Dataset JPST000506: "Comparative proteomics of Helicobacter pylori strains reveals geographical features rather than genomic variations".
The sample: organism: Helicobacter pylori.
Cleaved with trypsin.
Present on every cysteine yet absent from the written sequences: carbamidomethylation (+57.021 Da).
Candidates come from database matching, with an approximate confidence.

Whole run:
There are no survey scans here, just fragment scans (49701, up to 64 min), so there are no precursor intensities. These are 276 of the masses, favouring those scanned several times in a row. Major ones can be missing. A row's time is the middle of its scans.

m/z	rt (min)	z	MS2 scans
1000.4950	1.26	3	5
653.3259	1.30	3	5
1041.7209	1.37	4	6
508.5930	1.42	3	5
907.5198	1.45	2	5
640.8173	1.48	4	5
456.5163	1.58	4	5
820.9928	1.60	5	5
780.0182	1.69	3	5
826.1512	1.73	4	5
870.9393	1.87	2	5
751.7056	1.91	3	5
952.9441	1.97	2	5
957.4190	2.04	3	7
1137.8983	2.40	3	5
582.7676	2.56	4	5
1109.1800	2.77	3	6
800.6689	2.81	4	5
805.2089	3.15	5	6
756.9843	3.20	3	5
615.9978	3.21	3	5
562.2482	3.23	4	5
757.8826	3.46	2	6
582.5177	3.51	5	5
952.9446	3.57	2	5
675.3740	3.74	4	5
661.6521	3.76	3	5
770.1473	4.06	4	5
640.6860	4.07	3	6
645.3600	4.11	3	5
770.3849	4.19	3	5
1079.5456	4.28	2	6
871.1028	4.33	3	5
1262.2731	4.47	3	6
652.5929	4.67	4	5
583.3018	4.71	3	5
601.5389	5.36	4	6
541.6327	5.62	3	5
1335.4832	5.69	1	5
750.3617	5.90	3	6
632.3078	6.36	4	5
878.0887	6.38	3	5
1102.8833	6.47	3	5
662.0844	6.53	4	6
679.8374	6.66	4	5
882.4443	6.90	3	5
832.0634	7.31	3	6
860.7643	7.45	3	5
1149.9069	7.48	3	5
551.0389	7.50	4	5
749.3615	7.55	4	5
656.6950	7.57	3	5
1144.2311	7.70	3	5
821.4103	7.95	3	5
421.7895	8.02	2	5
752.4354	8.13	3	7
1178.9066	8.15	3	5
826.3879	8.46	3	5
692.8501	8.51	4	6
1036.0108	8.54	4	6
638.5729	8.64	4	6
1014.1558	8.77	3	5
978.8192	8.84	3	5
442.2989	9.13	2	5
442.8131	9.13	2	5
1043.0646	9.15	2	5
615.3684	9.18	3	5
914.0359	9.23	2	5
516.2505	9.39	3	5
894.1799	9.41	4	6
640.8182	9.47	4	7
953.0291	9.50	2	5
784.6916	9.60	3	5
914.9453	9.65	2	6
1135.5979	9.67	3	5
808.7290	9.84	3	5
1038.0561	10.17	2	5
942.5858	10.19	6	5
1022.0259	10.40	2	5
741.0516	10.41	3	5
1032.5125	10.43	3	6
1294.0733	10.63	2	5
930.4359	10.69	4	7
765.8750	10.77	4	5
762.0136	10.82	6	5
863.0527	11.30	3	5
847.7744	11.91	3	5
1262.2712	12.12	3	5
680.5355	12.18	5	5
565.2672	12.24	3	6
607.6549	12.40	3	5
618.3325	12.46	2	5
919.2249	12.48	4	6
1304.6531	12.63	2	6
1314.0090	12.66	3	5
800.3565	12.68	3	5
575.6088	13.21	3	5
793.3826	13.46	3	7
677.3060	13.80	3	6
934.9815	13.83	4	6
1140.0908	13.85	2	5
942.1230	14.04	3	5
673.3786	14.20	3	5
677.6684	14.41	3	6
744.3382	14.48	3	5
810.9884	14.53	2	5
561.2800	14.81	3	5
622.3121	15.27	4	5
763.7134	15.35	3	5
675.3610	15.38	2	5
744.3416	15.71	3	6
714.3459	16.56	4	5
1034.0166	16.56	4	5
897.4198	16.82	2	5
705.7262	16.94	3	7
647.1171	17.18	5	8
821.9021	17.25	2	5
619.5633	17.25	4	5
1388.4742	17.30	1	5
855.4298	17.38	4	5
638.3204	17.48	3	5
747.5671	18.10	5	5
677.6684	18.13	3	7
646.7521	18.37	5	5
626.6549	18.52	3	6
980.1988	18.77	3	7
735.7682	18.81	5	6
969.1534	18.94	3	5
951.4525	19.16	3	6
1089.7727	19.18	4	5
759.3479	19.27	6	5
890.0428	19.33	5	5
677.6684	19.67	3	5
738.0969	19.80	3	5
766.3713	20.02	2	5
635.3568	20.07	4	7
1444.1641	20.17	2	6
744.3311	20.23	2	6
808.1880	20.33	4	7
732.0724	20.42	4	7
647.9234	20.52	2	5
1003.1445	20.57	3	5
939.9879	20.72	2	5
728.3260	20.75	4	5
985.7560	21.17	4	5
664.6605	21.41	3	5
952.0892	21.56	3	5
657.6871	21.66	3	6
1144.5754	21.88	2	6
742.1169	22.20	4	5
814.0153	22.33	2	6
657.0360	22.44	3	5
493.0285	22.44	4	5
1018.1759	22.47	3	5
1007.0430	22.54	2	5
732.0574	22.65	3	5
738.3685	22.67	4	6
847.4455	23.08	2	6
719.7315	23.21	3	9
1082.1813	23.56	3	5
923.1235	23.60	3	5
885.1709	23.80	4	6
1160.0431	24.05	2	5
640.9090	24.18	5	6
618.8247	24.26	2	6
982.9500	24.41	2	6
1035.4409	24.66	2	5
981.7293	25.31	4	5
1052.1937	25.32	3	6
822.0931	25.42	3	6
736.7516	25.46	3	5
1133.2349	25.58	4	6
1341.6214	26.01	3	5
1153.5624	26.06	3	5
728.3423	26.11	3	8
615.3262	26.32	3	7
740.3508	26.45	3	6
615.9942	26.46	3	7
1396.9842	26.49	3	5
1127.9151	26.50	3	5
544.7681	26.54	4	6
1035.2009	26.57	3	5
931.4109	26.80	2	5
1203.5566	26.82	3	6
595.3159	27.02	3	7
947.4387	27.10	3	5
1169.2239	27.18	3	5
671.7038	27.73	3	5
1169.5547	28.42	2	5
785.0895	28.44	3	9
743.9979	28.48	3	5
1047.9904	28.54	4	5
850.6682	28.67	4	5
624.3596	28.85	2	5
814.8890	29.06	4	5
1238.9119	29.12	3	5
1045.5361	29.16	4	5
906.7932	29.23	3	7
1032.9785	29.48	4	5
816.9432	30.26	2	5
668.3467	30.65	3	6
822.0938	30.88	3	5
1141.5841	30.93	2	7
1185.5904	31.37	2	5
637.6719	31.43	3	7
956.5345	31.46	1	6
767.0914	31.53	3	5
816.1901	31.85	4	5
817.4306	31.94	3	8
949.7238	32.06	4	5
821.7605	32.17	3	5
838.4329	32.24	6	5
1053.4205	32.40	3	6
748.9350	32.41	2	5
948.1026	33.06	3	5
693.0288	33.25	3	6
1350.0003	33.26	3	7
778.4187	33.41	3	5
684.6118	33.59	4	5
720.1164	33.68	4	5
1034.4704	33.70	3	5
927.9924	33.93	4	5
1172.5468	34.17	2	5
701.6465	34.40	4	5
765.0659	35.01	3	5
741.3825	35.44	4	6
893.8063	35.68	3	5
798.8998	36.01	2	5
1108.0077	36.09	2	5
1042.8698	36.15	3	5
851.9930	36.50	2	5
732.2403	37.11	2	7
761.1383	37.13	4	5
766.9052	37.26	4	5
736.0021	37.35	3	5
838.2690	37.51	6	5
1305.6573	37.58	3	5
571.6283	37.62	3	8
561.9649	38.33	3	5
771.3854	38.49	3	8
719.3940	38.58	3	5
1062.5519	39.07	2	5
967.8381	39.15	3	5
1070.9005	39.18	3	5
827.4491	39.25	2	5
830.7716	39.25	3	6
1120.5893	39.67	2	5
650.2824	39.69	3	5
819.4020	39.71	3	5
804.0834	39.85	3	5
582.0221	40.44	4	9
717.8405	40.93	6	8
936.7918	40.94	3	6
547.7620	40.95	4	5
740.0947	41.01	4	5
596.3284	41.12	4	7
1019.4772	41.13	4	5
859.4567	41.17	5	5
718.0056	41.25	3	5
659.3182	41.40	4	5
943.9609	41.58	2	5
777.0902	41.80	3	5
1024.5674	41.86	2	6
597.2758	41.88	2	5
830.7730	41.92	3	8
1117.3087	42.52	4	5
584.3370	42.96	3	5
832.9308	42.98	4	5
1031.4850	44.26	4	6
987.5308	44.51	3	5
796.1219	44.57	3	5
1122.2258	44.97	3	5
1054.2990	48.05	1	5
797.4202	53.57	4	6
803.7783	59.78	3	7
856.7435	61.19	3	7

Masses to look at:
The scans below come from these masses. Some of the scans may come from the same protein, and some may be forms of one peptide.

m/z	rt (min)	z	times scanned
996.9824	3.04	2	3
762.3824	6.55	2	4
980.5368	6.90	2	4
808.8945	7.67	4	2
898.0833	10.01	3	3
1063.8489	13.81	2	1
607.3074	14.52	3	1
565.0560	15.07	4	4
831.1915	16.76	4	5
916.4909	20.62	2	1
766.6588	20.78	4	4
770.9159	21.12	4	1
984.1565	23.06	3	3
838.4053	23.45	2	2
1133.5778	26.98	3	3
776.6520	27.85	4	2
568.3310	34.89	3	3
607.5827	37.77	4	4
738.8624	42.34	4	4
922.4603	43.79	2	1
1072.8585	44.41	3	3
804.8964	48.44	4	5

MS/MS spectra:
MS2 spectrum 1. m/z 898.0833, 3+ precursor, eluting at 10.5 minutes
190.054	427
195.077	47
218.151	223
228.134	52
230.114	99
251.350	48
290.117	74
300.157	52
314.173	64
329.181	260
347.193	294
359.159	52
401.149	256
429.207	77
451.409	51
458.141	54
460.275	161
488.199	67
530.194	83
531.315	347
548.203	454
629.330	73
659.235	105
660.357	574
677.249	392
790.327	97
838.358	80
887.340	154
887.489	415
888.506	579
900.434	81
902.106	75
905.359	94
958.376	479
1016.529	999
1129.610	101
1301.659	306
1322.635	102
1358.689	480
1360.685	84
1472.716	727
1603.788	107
Interpreted peaks:
190.054,b1
218.151,y2
228.134,NL internal
230.114,TQ internal
300.157,LDA internal
314.173,LEA internal
329.181,y3-H2O
347.193,y3
359.159,TQE internal
401.149,b3-H2O
460.275,y4
488.199,TQEE internal
530.194,b4-H2O
531.315,y5
548.203,b4
659.235,b5-H2O
660.357,y6
677.249,b5
790.327,b6
887.340,b7-H2O
887.489,y8
905.359,b7
958.376,b8-H2O
1016.529,y9
1129.610,y10
1301.659,y12
1358.689,y13
1472.716,y14
Sequence: [Acetyl]-M[Oxidation]TQEELDALMNGGDLENLEALEAK [almost certain]
Source protein: Chemotaxis protein (HG562_00790, A0AAE7PHN8)

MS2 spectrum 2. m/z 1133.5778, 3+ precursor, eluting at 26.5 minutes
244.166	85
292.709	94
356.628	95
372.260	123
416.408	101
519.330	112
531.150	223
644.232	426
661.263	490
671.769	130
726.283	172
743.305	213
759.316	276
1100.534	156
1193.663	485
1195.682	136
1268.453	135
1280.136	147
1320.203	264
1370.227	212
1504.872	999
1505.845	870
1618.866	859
Interpreted peaks:
244.166,y2
372.260,y3
519.330,y4
531.150,b5-NH3
644.232,b6-NH3
661.263,b6
743.305,b7-NH3
1193.663,y10
1320.203,y23++
Sequence: DGM[Oxidation]NNLVTITFSQTEINPTIADEIFVFKPK [about even]
Source protein: Outer-membrane lipoprotein carrier protein (BB413_00860, A0A2A6XGY3), if the peptide is right

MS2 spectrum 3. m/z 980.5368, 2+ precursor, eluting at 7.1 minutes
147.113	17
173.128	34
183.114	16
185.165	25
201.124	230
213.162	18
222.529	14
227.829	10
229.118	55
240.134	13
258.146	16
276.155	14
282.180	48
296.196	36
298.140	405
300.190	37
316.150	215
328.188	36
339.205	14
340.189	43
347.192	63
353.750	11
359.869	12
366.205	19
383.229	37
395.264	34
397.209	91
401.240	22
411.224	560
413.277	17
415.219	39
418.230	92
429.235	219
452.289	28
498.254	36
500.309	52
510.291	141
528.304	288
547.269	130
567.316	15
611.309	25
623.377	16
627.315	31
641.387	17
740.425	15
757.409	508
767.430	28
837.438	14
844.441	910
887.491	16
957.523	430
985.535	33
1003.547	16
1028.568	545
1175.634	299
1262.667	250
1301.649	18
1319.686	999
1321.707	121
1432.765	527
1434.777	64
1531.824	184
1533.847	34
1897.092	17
Interpreted peaks:
147.113,y1
185.165,IV-CO internal
201.124,a2
213.162,IV internal
229.118,b2
258.146,y2-H2O
276.155,y2
282.180,SIV-H2O internal
298.140,b3-H2O
300.190,SIV internal
316.150,b3
340.189,PIE internal
347.192,y3
401.240,a4
411.224,b4-H2O
413.277,LSIV internal
418.230,y4
429.235,b4
500.309,a5
510.291,b5-H2O
528.304,b5
547.269,y5
623.377,b6-H2O
641.387,b6
757.409,y7
767.430,b8-H2O
844.441,y8
957.523,y9
985.535,b10-H2O
1003.547,b10
1028.568,y10
1175.634,y11
1262.667,y12
1319.686,y13
1432.765,y14
1531.824,y15
Sequence: DLSIVLGSFAISPIEAAEK [almost certain]
Source protein: Penicillin binding protein (PBP1, Q8L105)

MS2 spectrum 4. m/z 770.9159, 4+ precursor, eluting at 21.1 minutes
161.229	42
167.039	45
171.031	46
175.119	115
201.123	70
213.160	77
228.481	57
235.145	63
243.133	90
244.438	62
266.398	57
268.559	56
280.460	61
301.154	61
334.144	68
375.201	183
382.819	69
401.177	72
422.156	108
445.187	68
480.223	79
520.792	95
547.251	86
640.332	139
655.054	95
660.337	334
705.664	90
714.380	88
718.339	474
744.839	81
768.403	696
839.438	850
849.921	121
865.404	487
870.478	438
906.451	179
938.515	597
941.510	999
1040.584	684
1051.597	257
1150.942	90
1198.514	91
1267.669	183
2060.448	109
Interpreted peaks:
547.251,b5
660.337,b6
768.403,y7
839.438,y8
906.451,y19++
938.515,y9
1051.597,y10
1267.669,y12
Sequence: APYTNLPVVVLVNGGSASASEIVAGALQDHK isolated at M+3 [highly likely]
Source protein: a variant or close relative of PDZ domain-containing protein (F7218_02155, A0A7K1NZ75)

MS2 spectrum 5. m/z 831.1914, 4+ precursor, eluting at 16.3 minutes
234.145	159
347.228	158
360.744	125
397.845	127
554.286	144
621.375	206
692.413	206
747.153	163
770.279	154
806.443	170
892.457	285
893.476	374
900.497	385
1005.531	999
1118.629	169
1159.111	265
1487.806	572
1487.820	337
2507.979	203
Interpreted peaks:
234.145,y2
347.228,y3
892.457,b9
900.497,y8
1005.531,b10
1118.629,b11
1159.111,y22++
1487.806,y14
Sequence: LGVEAEVHGIIGATENMIGPAAYKPDDILISK [about even]
Source protein: Cytosol aminopeptidase (pepA, O25294), if the peptide is right

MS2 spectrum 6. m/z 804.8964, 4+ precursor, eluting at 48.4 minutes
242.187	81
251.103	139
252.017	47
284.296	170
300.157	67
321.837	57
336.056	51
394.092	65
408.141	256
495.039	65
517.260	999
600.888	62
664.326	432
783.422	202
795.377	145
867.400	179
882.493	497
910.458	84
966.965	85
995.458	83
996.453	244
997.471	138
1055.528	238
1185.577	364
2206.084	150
Interpreted peaks:
242.187,LK internal
300.157,GIE internal
517.260,y5
664.326,y6
783.422,b7
795.377,y7
882.493,b8
966.965,y18++
995.458,y9
1185.577,b11
Sequence: TLLKPDDVMDGVASMIHEVGIEAMFPDGTK [highly likely]
Source protein: Urease subunit alpha (ureA, P14916)

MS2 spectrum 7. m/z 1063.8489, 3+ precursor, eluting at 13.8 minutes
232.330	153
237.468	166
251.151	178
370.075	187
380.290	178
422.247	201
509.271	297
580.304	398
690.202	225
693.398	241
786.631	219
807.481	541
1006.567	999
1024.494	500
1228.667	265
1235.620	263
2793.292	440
Interpreted peaks:
422.247,y4
509.271,y5
580.304,y6
693.398,y7
1006.567,y10
Sequence: VSSATYITGDDDKDLASTDDIEALIASFGAK [about even]
Source protein: a variant or close relative of Chemotaxis protein (HG562_00790, A0AAE7PHN8), if the peptide is right

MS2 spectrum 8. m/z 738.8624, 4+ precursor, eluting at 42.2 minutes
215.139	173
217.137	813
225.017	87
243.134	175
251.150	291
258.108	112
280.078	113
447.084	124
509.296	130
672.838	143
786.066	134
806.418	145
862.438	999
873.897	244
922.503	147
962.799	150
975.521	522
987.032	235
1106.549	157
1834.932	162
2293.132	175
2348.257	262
Interpreted peaks:
251.150,b2
862.438,y7
975.521,y8
1106.549,y9
Sequence: LHFDYLFHQAAVSDTTMLDQELVMK [about even]
Source protein: ADP-glyceromanno-heptose 6-epimerase (BB432_05855, A0AAX0RJV6), if the peptide is right

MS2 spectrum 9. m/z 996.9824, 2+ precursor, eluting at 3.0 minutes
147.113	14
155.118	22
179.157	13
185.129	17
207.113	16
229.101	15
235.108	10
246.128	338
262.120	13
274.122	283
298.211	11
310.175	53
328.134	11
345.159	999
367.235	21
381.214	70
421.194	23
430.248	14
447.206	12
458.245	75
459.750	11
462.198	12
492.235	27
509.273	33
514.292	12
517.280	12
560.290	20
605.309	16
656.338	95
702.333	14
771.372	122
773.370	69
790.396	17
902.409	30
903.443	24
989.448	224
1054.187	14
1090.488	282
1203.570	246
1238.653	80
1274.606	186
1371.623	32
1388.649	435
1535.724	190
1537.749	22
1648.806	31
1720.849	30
Interpreted peaks:
147.113,y1
185.129,LA internal
207.113,AY-CO internal
235.108,AY internal
246.128,a2
262.120,FN internal
274.122,b2
298.211,LAL internal
310.175,y2
345.159,b3
381.214,y3
430.248,a4
458.245,b4
462.198,DFQA internal
509.273,y4
605.309,b5
656.338,y5
702.333,b6-NH3
771.372,y6
773.370,b7-NH3
790.396,b7
902.409,y7
989.448,y8
1090.488,y9
1203.570,y10
1274.606,y11
1371.623,y12-NH3
1388.649,y12
1535.724,y13
1648.806,y14
Sequence: CLALFNALTSMDFQAYK [almost certain]
Source protein: a variant or close relative of Glutamate--tRNA ligase (gltX1, A0AAD1DEE9)

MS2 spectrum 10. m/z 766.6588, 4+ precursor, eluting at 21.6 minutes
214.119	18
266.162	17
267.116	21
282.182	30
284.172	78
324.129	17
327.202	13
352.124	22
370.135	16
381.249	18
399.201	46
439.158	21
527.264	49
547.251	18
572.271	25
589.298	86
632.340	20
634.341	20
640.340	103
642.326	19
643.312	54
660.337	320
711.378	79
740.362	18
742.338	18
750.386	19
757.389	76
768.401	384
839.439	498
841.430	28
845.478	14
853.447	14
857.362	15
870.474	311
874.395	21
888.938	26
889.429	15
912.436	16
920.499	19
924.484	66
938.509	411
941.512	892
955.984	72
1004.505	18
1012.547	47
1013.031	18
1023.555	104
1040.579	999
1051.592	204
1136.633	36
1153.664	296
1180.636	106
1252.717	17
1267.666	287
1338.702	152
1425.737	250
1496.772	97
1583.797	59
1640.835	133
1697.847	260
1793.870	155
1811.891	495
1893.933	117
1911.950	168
Interpreted peaks:
214.119,y5+++
266.162,y2-H2O
282.182,PIA internal
284.172,y2
327.202,LVN internal
381.249,PIAV internal
399.201,y3
527.264,y4
547.251,b5
589.298,PYTNL internal
632.340,a6
634.341,y12++
640.340,y5
642.326,b6-H2O
643.312,b6-NH3
660.337,b6
711.378,y6
740.362,b7-NH3
750.386,y7-H2O
757.389,b7
768.401,y7
839.439,y8
853.447,b8-NH3
870.474,b8
920.499,y9-H2O
924.484,b9-NH3
938.509,y9
941.512,b9
955.984,y20++
1023.555,b10-NH3
1040.579,b10
1051.592,y10
1136.633,b11-NH3
1153.664,b11
1180.636,y11
1267.666,y12
1338.702,y13
1425.737,y14
1496.772,y15
1583.797,y16
1640.835,y17
1697.847,y18
1793.870,y19-H2O
1811.891,y19
1893.933,y20-NH3
Sequence: APYTNLPIAVLVNGGSASASEIVAGALQDHK [almost certain]
Source protein: PDZ domain-containing protein (F7218_02155, A0A7K1NZ75)

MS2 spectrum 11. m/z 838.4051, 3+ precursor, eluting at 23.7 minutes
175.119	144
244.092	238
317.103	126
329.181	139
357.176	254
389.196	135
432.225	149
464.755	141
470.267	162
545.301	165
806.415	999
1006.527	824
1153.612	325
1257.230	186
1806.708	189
Interpreted peaks:
175.119,y1
244.092,b3
329.181,a4
357.176,b4
432.225,y3
470.267,b5
545.301,y4
806.415,y6
1006.527,y8
1153.612,y9
Sequence: N[Deamidated]GALISMENGEATAFSLFNIQER [highly likely]
Source protein: Large ribosomal subunit assembly factor BipA (bipA, O25225)

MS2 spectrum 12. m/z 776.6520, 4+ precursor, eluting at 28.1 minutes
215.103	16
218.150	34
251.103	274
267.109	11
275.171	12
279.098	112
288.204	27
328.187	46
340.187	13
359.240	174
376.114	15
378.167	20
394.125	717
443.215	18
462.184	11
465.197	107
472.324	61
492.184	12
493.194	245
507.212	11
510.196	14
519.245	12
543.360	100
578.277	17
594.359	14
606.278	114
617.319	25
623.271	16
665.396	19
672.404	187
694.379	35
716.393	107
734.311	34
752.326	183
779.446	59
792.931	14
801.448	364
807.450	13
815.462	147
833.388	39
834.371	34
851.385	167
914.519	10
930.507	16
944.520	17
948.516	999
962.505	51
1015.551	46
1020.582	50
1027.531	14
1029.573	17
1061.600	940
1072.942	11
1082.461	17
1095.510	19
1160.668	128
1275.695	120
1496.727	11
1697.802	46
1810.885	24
Interpreted peaks:
218.150,y2
267.109,b2
492.184,b4-H2O
510.196,b4
623.271,b5
694.379,y6
734.311,b6-H2O
752.326,b6
792.931,y14++
807.450,y7
833.388,b7-H2O
834.371,b7-NH3
851.385,b7
944.520,y8
1015.551,y9
Sequence: EHNELEVIDTPLEVDLEIAHLAYIEAK [highly likely]
Source protein: Menaquinone biosynthesis decarboxylase (F7218_05905, A0A7K1P194)
Probably mixed in: DYDVLFEEAIALR/2 at m/z 777.40, with b2 279.098, y2 288.204, y3 359.240, b3 394.125, y4 472.324, b4 493.194, y5 543.360, b5 606.278, y6 672.404, y7 801.448, y8 948.516, y9 1061.600, b9 1082.461, y10 1160.668, y11 1275.695

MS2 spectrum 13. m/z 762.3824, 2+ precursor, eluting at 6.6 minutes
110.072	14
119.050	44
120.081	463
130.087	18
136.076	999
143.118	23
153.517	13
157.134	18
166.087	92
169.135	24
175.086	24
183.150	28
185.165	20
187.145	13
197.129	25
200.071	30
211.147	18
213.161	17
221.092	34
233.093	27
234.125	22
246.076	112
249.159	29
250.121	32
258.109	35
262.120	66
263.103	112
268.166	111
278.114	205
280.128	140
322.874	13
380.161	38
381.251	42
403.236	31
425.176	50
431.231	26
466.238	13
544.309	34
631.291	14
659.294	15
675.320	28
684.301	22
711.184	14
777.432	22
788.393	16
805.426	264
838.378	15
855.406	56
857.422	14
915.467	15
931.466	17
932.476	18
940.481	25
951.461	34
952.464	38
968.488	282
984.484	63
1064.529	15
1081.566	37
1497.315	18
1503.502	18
Interpreted peaks:
120.081,Imm-F
136.076,Imm-Y
166.087,y1
169.135,PV-CO internal
183.150,a2
197.129,PV internal
211.147,b2
250.121,NY-CO internal
262.120,y2-H2O
263.103,y2-NH3
268.166,PVA internal
278.114,NY internal
280.128,y2
381.251,b4
431.231,PVAY internal
544.309,b5
777.432,a7
788.393,b7-NH3
805.426,b7
951.461,b8-NH3
952.464,b8-NH3 isotope
968.488,b8
1064.529,b9-NH3
1081.566,b9
Sequence: LPVAYFNYIYNF [almost certain]
Source protein: Outer membrane protein (B0X56_07625, A0ABD6QVE6)

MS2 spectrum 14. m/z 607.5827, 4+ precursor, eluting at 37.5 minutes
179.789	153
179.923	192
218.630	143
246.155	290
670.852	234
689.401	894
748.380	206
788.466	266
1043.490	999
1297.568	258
Interpreted peaks:
246.155,y2
670.852,y12++
689.401,b6
788.466,b7
1043.490,y9
Sequence: GIKLNYVEAVALISAHIMEEAR [highly likely]
Source protein: Urease subunit alpha (ureA, P14916)

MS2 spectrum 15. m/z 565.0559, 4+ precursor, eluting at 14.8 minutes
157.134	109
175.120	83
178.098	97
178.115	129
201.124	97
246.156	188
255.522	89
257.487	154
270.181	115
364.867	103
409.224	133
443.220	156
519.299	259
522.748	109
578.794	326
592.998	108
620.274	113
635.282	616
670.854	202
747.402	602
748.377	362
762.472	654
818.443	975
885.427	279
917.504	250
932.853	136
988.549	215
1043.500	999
Against scan 14, the neutral mass is about 170.11 Da lighter. The peaks in common include scan 14's y2, y9 and y12++. Moved by the same mass: that scan's b6 to 519.299 (b4 here).
Interpreted peaks:
175.120,y1
201.124,IS internal
246.156,y2
443.220,y7++
519.299,b4
578.794,y10++
635.282,y5
670.854,y12++
747.402,b6
748.377,y6
818.443,b7
885.427,y7
917.504,b8
988.549,b9
1043.500,y9
Sequence: KLNYVEAVALISAHIMEEAR [almost certain]
Source protein: Urease subunit alpha (ureA, P14916)

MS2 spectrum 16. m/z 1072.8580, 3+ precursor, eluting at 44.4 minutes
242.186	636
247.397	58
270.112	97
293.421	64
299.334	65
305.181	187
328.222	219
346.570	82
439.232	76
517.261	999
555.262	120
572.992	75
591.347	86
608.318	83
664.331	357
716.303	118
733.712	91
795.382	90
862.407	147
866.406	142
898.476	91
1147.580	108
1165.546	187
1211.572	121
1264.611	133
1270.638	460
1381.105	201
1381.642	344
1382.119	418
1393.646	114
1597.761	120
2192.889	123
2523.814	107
Same neutral mass as scan 6, in a different charge state, but 4 min earlier. Recurring here: that scan's y5, y6 and y7.
Interpreted peaks:
242.186,LK internal
305.181,y3
328.222,b3
517.261,y5
664.331,y6
795.382,y7
866.406,y8
1165.546,y11
1264.611,y12
1381.105,y26++
1393.646,y13
Sequence: TLLKPDDVMDGVASMIHEVGIEAMFPDGTK [highly likely]
Source protein: Urease subunit alpha (ureA, P14916)

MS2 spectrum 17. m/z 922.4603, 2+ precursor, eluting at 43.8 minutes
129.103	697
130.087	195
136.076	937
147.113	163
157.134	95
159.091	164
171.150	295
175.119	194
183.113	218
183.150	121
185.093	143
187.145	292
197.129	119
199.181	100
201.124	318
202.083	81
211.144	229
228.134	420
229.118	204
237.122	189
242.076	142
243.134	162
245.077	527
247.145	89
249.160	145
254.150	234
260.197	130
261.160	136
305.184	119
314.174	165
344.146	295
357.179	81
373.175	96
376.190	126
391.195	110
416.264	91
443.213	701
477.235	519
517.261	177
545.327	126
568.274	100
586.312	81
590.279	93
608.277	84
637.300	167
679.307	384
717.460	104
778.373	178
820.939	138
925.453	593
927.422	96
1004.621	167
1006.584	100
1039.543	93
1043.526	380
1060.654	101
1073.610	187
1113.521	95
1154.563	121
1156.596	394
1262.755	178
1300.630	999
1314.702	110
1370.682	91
Interpreted peaks:
129.103,y1-H2O
130.087,y1-NH3
147.113,y1
171.150,a2
314.174,b3
344.146,VDE internal
376.190,EVF internal
443.213,b4
477.235,y5
568.274,y11-H2O++
608.277,y6
679.307,y7
778.373,y8
925.453,y9
1300.630,y12
Sequence: VVDEVFDLFVAMGASDK isolated at M+2 [almost certain]
Source protein: Large ribosomal subunit assembly factor BipA (bipA, O25225)

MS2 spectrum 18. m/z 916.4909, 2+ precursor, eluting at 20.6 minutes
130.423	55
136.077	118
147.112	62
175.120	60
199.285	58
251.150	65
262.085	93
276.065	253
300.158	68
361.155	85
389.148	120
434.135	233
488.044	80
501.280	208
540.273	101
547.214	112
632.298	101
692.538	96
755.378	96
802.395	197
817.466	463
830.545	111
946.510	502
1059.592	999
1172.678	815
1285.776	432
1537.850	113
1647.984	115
Interpreted peaks:
147.112,y1
276.065,CD internal
389.148,CDI internal
434.135,b4
547.214,b5
755.378,b7-H2O
817.466,y7
946.510,y8
1059.592,y9
1172.678,y10
Sequence: SACDILLLEEDLSLLK [highly likely]
Source protein: Copper-transporting ATPase (C2842_07810, A0AAC8SBJ7)

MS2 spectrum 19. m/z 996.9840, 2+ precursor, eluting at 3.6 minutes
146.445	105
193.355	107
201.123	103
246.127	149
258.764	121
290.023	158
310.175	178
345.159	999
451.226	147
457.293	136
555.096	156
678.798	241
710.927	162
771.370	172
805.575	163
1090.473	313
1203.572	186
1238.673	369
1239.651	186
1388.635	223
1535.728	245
The same precursor as scan 9. The peaks in common include that scan's b3, y2, y6, y9, y10, y12 and y13.
Interpreted peaks:
246.127,a2
310.175,y2
345.159,b3
771.370,y6
1090.473,y9
1203.572,y10
1388.635,y12
1535.728,y13
Sequence: CLALFNALTSMDFQAYK [highly likely]
Source protein: a variant or close relative of Glutamate--tRNA ligase (gltX1, A0AAD1DEE9)

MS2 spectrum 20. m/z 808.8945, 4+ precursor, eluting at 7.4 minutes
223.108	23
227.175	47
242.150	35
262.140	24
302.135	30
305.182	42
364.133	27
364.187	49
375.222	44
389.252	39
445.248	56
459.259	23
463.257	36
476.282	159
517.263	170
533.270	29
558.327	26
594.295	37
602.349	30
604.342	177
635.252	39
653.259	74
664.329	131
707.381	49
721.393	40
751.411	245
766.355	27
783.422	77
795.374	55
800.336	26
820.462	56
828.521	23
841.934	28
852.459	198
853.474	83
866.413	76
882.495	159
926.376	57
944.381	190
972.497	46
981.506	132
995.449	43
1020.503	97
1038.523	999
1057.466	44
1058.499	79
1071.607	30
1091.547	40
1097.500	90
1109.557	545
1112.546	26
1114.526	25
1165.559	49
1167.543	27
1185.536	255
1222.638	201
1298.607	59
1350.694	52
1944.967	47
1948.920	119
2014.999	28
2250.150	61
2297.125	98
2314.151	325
Compared with scan 6, this peptide measures about 15.99 Da heavier. Shared peaks include scan 6's b7, b8, y5, y6, y7 and y9.
Interpreted peaks:
305.182,y3
517.263,y5
664.329,y6
783.422,b7
795.374,y7
866.413,y8
882.495,b8
995.449,y9
1165.559,y11
1948.920,y18
Sequence: TLLKPDDVMDGVASM[Oxidation]IHEVGIEAMFPDGTK [more likely than not] / TLLKPDDVM[Oxidation]DGVASMIHEVGIEAMFPDGTK [less likely]
Source protein: Urease subunit alpha (ureA, P14916)
Probably mixed in: LLMSYLVVPTTANFNNVM[Oxidation]HGGELLNLLDK/4 at m/z 808.93, with b2 227.175, y2 262.140, y3 375.222, b4 445.248, y5 602.349, b6 721.393, b7 820.462, y7 828.521, y10 1071.607, y18 2014.999, y21 2314.151

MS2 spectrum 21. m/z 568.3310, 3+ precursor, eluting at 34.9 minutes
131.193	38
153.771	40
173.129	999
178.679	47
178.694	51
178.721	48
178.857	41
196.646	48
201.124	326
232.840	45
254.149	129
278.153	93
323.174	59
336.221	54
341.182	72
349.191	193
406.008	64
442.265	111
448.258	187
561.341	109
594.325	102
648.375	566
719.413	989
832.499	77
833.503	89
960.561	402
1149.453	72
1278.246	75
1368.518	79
Interpreted peaks:
173.129,a2
201.124,b2
254.149,b3-H2O
278.153,y2
341.182,b4-H2O
349.191,y3
448.258,y4
561.341,y5
648.375,y6
719.413,y7
832.499,y8
960.561,y10
Sequence: SLASVTAIGAIASLVAMK [almost certain]
Source protein: Ubiquinol cytochrome C oxidoreductase (AA973_06480, A0A1A9HCZ4)

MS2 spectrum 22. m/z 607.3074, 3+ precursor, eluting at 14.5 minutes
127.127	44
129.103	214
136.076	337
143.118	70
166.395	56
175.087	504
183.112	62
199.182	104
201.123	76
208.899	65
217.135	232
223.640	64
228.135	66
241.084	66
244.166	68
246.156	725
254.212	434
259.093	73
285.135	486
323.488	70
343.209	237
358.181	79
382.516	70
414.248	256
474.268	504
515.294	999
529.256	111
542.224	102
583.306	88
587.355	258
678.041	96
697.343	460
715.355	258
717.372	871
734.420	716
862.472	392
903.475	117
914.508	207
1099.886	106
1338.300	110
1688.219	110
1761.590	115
Interpreted peaks:
241.084,b2-H2O
246.156,y2
259.093,b2
343.209,y3
414.248,y4
515.294,y5
542.224,b5-H2O
717.372,y6
903.475,y8
Sequence: EELMGMLLSVW[Oxidation]TAPAR [more likely than not] / EELMGM[Oxidation]LLSVWTAPAR [less likely]
Source protein: Large ribosomal subunit protein uL10 (rplJ, P56036)

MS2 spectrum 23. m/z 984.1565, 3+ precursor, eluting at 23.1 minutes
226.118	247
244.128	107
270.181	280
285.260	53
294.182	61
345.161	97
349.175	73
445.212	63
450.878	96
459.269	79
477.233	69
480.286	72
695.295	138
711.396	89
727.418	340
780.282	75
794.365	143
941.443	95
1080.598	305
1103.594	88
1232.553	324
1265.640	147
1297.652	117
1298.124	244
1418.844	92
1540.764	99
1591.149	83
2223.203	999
Interpreted peaks:
244.128,y2-H2O
349.175,y3
477.233,y5
695.295,y7
794.365,y8
941.443,y9
Sequence: IDKPAAEPDRVVDEVFDLFVAM[Oxidation]GASDK [about even]
Source protein: Large ribosomal subunit assembly factor BipA (bipA, O25225), if the peptide is right

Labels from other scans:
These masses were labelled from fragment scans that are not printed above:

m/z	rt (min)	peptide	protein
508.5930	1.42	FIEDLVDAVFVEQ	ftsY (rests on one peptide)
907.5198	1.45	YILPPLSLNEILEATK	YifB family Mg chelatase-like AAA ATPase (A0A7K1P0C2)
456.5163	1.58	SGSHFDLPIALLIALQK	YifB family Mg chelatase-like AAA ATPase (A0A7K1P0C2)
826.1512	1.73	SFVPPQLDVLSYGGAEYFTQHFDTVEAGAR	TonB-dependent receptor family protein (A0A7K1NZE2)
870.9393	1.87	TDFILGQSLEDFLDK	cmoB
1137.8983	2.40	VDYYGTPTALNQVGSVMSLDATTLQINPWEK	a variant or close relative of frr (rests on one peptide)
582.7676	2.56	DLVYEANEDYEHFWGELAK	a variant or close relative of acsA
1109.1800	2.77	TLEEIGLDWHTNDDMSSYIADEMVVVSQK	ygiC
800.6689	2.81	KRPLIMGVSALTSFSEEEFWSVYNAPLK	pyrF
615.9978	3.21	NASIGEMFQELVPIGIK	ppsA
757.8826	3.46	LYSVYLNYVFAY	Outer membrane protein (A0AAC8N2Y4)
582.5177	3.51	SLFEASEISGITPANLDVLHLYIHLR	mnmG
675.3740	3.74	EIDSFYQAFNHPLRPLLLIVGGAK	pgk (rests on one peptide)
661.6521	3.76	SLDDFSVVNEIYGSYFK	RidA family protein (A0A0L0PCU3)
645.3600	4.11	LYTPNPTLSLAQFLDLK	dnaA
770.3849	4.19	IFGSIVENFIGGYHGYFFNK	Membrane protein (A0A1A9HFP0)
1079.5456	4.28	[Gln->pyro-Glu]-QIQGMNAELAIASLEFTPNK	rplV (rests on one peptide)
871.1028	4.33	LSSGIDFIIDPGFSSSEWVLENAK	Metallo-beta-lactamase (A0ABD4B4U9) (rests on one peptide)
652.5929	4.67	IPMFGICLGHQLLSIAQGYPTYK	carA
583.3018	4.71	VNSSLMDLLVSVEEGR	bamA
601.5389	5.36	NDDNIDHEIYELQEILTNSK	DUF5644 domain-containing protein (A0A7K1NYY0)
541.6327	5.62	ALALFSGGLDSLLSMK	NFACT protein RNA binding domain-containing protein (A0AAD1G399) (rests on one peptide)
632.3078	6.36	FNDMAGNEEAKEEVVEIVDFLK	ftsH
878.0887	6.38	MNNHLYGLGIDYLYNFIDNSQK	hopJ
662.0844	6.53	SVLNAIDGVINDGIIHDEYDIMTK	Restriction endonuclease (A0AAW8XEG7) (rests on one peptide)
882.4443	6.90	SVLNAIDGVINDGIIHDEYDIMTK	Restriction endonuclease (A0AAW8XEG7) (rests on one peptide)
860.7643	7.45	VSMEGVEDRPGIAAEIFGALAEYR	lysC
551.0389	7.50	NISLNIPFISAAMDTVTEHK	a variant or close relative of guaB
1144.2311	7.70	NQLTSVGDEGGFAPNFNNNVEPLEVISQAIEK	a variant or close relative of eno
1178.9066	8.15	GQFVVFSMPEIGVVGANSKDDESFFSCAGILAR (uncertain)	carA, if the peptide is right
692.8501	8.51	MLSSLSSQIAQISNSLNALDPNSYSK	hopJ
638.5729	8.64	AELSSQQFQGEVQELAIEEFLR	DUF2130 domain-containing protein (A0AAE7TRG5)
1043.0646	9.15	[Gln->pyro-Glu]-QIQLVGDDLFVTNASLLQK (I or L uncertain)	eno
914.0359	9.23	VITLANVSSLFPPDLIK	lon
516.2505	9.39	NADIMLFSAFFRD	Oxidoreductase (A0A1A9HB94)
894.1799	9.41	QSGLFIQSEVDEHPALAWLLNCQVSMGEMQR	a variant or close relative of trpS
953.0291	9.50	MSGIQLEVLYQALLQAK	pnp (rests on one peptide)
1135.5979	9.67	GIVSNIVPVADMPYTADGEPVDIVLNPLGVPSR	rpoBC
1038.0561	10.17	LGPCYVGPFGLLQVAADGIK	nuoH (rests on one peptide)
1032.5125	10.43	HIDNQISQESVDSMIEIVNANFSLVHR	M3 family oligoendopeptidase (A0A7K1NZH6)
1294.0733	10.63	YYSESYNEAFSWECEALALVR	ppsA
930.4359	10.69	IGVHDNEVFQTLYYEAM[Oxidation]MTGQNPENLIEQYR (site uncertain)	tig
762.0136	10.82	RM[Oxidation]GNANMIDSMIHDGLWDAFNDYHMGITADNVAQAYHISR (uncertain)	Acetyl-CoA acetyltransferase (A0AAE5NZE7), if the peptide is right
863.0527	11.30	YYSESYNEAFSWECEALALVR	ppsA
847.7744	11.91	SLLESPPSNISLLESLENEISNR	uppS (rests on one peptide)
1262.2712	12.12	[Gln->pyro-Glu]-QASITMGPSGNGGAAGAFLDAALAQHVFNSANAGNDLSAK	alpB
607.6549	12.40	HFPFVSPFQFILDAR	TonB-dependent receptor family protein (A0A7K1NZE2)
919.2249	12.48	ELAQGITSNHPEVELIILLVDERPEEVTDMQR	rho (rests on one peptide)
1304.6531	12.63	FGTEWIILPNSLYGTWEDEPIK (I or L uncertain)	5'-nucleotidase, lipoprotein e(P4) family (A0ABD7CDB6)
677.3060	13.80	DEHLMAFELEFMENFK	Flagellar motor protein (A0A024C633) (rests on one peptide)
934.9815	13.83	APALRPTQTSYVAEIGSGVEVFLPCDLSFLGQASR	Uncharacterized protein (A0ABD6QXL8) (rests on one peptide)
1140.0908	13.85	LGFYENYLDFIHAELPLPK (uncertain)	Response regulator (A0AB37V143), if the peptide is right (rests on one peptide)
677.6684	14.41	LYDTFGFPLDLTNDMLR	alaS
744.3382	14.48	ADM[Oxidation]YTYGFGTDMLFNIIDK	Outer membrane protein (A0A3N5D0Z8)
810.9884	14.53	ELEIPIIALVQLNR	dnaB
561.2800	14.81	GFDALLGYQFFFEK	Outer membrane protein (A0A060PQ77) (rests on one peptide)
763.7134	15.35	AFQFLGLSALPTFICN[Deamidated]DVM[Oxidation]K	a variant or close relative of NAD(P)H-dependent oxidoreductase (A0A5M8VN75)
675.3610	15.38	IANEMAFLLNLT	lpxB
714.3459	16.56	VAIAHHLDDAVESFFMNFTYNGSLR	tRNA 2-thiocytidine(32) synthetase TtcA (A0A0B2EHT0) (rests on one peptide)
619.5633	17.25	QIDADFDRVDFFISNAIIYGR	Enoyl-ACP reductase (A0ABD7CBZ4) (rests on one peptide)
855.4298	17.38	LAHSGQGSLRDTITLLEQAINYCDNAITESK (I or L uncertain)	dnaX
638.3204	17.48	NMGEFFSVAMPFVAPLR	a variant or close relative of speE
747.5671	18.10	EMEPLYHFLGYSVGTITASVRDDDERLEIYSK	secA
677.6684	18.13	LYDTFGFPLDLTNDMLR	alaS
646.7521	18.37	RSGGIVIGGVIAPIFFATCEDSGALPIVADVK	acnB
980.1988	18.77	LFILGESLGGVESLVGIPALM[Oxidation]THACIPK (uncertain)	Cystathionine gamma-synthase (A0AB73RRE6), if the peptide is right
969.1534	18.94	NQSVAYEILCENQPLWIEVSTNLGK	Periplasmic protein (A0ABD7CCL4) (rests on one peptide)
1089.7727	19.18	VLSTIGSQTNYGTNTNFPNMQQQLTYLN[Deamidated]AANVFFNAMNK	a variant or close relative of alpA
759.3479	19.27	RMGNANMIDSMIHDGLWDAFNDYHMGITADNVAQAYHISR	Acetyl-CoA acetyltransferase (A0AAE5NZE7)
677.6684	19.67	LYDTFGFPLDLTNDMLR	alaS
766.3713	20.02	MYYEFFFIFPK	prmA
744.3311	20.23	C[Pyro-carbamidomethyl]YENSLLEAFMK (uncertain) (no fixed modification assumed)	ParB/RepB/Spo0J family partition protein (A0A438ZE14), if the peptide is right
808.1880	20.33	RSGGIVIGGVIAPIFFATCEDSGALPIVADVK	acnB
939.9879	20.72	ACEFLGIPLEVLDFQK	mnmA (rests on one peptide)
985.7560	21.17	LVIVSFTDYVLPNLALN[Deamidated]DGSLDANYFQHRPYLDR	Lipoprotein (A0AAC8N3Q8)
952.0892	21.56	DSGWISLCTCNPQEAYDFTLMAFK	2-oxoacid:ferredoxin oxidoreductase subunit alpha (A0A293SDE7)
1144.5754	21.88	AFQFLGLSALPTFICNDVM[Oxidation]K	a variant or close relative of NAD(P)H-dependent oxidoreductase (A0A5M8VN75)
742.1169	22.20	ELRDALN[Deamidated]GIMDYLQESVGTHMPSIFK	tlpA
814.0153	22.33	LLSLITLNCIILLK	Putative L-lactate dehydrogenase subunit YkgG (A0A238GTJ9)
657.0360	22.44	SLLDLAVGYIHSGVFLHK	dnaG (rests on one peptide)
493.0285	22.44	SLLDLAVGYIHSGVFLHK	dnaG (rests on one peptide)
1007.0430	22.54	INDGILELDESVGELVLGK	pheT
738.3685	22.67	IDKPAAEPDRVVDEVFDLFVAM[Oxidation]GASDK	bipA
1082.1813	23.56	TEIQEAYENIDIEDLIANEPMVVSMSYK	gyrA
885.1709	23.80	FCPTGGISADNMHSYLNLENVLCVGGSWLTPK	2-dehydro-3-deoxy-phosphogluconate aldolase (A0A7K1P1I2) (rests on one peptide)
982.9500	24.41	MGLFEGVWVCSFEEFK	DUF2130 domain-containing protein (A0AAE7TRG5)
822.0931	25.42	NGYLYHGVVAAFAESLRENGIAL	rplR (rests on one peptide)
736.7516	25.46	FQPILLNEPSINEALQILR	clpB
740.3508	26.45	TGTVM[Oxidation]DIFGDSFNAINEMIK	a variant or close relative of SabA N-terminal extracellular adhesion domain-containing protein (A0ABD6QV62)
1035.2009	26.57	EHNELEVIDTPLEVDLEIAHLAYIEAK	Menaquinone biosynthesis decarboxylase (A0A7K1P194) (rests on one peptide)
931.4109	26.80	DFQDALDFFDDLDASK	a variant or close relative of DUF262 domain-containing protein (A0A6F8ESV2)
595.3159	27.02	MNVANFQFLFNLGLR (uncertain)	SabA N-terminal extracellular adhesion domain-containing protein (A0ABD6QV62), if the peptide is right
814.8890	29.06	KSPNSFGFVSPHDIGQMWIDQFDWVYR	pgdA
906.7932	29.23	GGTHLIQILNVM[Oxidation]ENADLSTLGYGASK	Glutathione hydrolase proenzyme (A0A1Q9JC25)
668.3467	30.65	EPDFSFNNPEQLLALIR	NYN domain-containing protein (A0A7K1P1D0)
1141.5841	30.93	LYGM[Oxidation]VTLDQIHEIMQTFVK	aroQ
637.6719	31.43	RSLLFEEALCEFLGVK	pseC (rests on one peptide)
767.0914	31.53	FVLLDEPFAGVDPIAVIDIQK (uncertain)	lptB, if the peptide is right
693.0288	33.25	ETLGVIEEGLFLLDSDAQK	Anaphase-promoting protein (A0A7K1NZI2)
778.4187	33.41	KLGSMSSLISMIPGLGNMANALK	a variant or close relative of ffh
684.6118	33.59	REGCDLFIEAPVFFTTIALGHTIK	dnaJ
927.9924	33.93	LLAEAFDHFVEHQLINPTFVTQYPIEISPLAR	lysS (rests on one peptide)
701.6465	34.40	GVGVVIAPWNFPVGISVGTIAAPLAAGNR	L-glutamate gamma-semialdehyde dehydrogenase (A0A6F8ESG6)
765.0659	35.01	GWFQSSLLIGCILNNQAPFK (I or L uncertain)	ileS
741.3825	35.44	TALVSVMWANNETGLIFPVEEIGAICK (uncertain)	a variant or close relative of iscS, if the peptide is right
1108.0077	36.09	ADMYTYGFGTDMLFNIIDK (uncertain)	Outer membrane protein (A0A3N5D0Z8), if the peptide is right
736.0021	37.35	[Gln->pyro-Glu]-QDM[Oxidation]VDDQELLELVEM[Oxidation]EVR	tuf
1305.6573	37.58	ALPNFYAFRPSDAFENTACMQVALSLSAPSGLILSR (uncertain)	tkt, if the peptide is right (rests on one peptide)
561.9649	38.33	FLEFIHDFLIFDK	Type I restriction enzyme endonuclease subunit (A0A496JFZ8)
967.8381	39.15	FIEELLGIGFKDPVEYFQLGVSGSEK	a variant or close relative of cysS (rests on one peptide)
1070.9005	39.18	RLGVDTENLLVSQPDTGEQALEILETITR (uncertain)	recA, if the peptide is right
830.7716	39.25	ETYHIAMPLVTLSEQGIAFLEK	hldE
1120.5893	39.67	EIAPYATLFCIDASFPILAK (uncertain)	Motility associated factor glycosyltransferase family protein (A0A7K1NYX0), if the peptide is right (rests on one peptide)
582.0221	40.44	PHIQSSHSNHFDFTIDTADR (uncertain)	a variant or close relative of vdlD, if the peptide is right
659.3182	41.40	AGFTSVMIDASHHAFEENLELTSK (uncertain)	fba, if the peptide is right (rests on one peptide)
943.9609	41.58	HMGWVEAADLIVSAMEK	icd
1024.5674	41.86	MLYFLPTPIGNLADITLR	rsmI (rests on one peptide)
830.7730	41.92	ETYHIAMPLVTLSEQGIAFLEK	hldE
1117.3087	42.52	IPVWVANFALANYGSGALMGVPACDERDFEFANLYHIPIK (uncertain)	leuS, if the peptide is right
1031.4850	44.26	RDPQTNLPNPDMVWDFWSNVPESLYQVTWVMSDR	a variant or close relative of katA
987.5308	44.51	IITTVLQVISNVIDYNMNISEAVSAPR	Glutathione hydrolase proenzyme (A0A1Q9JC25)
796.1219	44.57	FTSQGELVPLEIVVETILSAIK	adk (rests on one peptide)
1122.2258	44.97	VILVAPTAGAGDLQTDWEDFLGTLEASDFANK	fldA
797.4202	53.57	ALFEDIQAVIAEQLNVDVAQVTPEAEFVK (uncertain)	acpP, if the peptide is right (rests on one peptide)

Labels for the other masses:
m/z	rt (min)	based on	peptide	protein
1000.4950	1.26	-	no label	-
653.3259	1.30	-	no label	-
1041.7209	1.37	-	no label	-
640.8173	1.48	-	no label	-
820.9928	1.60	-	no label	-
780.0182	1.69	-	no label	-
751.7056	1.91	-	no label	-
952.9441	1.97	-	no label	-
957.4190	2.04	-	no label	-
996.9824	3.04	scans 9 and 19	CLALFNALTSMDFQAYK	a variant or close relative of gltX1
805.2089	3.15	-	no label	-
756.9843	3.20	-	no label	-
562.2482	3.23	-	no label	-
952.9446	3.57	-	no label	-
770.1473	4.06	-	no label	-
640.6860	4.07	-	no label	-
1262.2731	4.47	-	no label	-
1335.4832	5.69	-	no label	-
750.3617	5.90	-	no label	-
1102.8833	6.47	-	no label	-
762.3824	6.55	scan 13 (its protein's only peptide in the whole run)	LPVAYFNYIYNF	Outer membrane protein (A0ABD6QVE6) (rests on one peptide)
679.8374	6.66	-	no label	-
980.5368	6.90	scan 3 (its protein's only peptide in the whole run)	DLSIVLGSFAISPIEAAEK	PBP1 (rests on one peptide)
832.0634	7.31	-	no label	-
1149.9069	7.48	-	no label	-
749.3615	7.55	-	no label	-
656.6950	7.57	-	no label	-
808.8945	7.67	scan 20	TLLKPDDVMDGVASM[Oxidation]IHEVGIEAMFPDGTK (site uncertain)	ureA
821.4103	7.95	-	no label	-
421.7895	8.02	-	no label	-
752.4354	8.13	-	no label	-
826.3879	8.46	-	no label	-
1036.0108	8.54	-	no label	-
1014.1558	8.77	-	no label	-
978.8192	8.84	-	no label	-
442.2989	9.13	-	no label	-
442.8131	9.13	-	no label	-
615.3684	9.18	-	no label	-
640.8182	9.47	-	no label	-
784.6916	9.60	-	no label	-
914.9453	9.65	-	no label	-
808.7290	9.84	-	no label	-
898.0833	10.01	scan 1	[Acetyl]-M[Oxidation]TQEELDALMNGGDLENLEALEAK	Chemotaxis protein (A0AAE7PHN8)
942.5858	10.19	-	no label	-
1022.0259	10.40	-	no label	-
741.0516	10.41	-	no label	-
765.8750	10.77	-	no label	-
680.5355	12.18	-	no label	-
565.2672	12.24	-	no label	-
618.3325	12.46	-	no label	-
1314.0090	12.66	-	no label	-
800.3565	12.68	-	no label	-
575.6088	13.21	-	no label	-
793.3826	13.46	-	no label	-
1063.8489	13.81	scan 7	VSSATYITGDDDKDLASTDDIEALIASFGAK (uncertain)	a variant or close relative of Chemotaxis protein (A0AAE7PHN8), if the peptide is right
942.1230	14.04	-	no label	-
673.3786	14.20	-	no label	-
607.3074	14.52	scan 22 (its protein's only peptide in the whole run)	EELMGMLLSVW[Oxidation]TAPAR (site uncertain)	rplJ (rests on one peptide)
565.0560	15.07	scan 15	KLNYVEAVALISAHIMEEAR	ureA
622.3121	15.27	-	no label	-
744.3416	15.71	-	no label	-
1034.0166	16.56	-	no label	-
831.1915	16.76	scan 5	LGVEAEVHGIIGATENMIGPAAYKPDDILISK (uncertain)	pepA, if the peptide is right
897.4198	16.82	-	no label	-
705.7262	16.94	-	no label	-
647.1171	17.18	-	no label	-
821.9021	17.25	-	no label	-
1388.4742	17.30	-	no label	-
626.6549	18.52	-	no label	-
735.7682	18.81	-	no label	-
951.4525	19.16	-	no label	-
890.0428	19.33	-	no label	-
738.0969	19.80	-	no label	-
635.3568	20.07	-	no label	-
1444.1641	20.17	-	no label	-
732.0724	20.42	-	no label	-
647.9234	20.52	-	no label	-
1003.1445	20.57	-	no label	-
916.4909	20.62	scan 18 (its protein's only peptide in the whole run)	SACDILLLEEDLSLLK	Copper-transporting ATPase (A0AAC8SBJ7) (rests on one peptide)
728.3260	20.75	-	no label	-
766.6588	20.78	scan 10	APYTNLPIAVLVNGGSASASEIVAGALQDHK	PDZ domain-containing protein (A0A7K1NZ75)
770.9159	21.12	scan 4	APYTNLPVVVLVNGGSASASEIVAGALQDHK isolated at M+3	a variant or close relative of PDZ domain-containing protein (A0A7K1NZ75)
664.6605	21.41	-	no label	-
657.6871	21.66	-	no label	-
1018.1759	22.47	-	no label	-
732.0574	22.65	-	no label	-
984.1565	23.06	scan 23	IDKPAAEPDRVVDEVFDLFVAM[Oxidation]GASDK (uncertain)	bipA, if the peptide is right
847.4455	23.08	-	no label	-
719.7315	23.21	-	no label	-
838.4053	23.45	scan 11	N[Deamidated]GALISMENGEATAFSLFNIQER	bipA
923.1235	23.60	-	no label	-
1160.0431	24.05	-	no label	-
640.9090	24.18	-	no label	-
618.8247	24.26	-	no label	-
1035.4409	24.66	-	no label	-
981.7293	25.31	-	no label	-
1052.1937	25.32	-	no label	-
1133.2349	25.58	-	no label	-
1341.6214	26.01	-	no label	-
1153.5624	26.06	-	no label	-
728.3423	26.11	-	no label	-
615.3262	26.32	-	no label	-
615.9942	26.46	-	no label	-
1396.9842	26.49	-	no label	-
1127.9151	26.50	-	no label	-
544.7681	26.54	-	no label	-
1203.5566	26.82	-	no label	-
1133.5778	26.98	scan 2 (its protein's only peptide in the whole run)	DGM[Oxidation]NNLVTITFSQTEINPTIADEIFVFKPK (uncertain)	Outer-membrane lipoprotein carrier protein (A0A2A6XGY3), if the peptide is right (rests on one peptide)
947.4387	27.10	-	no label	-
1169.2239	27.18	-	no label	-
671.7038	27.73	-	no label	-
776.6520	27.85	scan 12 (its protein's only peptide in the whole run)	EHNELEVIDTPLEVDLEIAHLAYIEAK	Menaquinone biosynthesis decarboxylase (A0A7K1P194) (rests on one peptide)
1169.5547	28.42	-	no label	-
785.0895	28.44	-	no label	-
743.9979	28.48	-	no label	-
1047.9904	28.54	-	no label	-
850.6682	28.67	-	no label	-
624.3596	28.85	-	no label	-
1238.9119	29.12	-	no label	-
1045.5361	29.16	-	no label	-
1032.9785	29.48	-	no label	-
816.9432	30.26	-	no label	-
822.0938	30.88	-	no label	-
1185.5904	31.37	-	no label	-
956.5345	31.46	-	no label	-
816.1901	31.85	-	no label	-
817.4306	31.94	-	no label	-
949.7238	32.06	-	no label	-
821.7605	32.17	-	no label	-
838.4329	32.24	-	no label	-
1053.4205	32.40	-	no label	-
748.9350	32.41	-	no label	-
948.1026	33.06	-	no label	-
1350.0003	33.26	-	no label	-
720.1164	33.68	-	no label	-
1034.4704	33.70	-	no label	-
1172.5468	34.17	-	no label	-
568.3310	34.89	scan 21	SLASVTAIGAIASLVAMK	Ubiquinol cytochrome C oxidoreductase (A0A1A9HCZ4)
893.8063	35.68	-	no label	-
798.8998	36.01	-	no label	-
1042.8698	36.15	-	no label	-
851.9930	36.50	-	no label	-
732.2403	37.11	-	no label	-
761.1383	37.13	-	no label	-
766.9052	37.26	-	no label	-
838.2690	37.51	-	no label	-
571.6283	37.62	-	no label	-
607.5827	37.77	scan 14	GIKLNYVEAVALISAHIMEEAR	ureA
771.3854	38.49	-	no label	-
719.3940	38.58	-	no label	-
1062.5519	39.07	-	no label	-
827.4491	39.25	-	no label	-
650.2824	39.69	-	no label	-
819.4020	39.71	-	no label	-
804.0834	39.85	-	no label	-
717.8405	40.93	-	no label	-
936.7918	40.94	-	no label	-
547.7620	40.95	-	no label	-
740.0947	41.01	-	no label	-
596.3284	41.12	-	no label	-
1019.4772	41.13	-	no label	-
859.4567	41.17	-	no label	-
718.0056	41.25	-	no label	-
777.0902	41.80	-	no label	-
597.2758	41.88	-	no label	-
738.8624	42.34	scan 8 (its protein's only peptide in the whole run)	LHFDYLFHQAAVSDTTMLDQELVMK (uncertain)	ADP-glyceromanno-heptose 6-epimerase (A0AAX0RJV6), if the peptide is right (rests on one peptide)
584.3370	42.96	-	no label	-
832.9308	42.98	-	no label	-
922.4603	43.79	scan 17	VVDEVFDLFVAMGASDK isolated at M+2	bipA
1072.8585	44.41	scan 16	TLLKPDDVMDGVASMIHEVGIEAMFPDGTK	ureA
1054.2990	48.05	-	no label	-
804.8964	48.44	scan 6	TLLKPDDVMDGVASMIHEVGIEAMFPDGTK	ureA
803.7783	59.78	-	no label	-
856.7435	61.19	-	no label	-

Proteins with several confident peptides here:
- Scans 4 and 10: 2 peptides of PDZ domain-containing protein (F7218_02155, A0A7K1NZ75) or of its close relatives.
- Scans 6, 14, 15, 16 and 20: 3 peptides of Urease subunit alpha (ureA, P14916). These scans cover residues 27-48 and 63-92 of its 238 residues.
- Scans 11 and 17: 2 peptides of Large ribosomal subunit assembly factor BipA (bipA, O25225). These scans cover residues 139-155 and 482-504 of its 599 residues. Scan 23 may belong here too.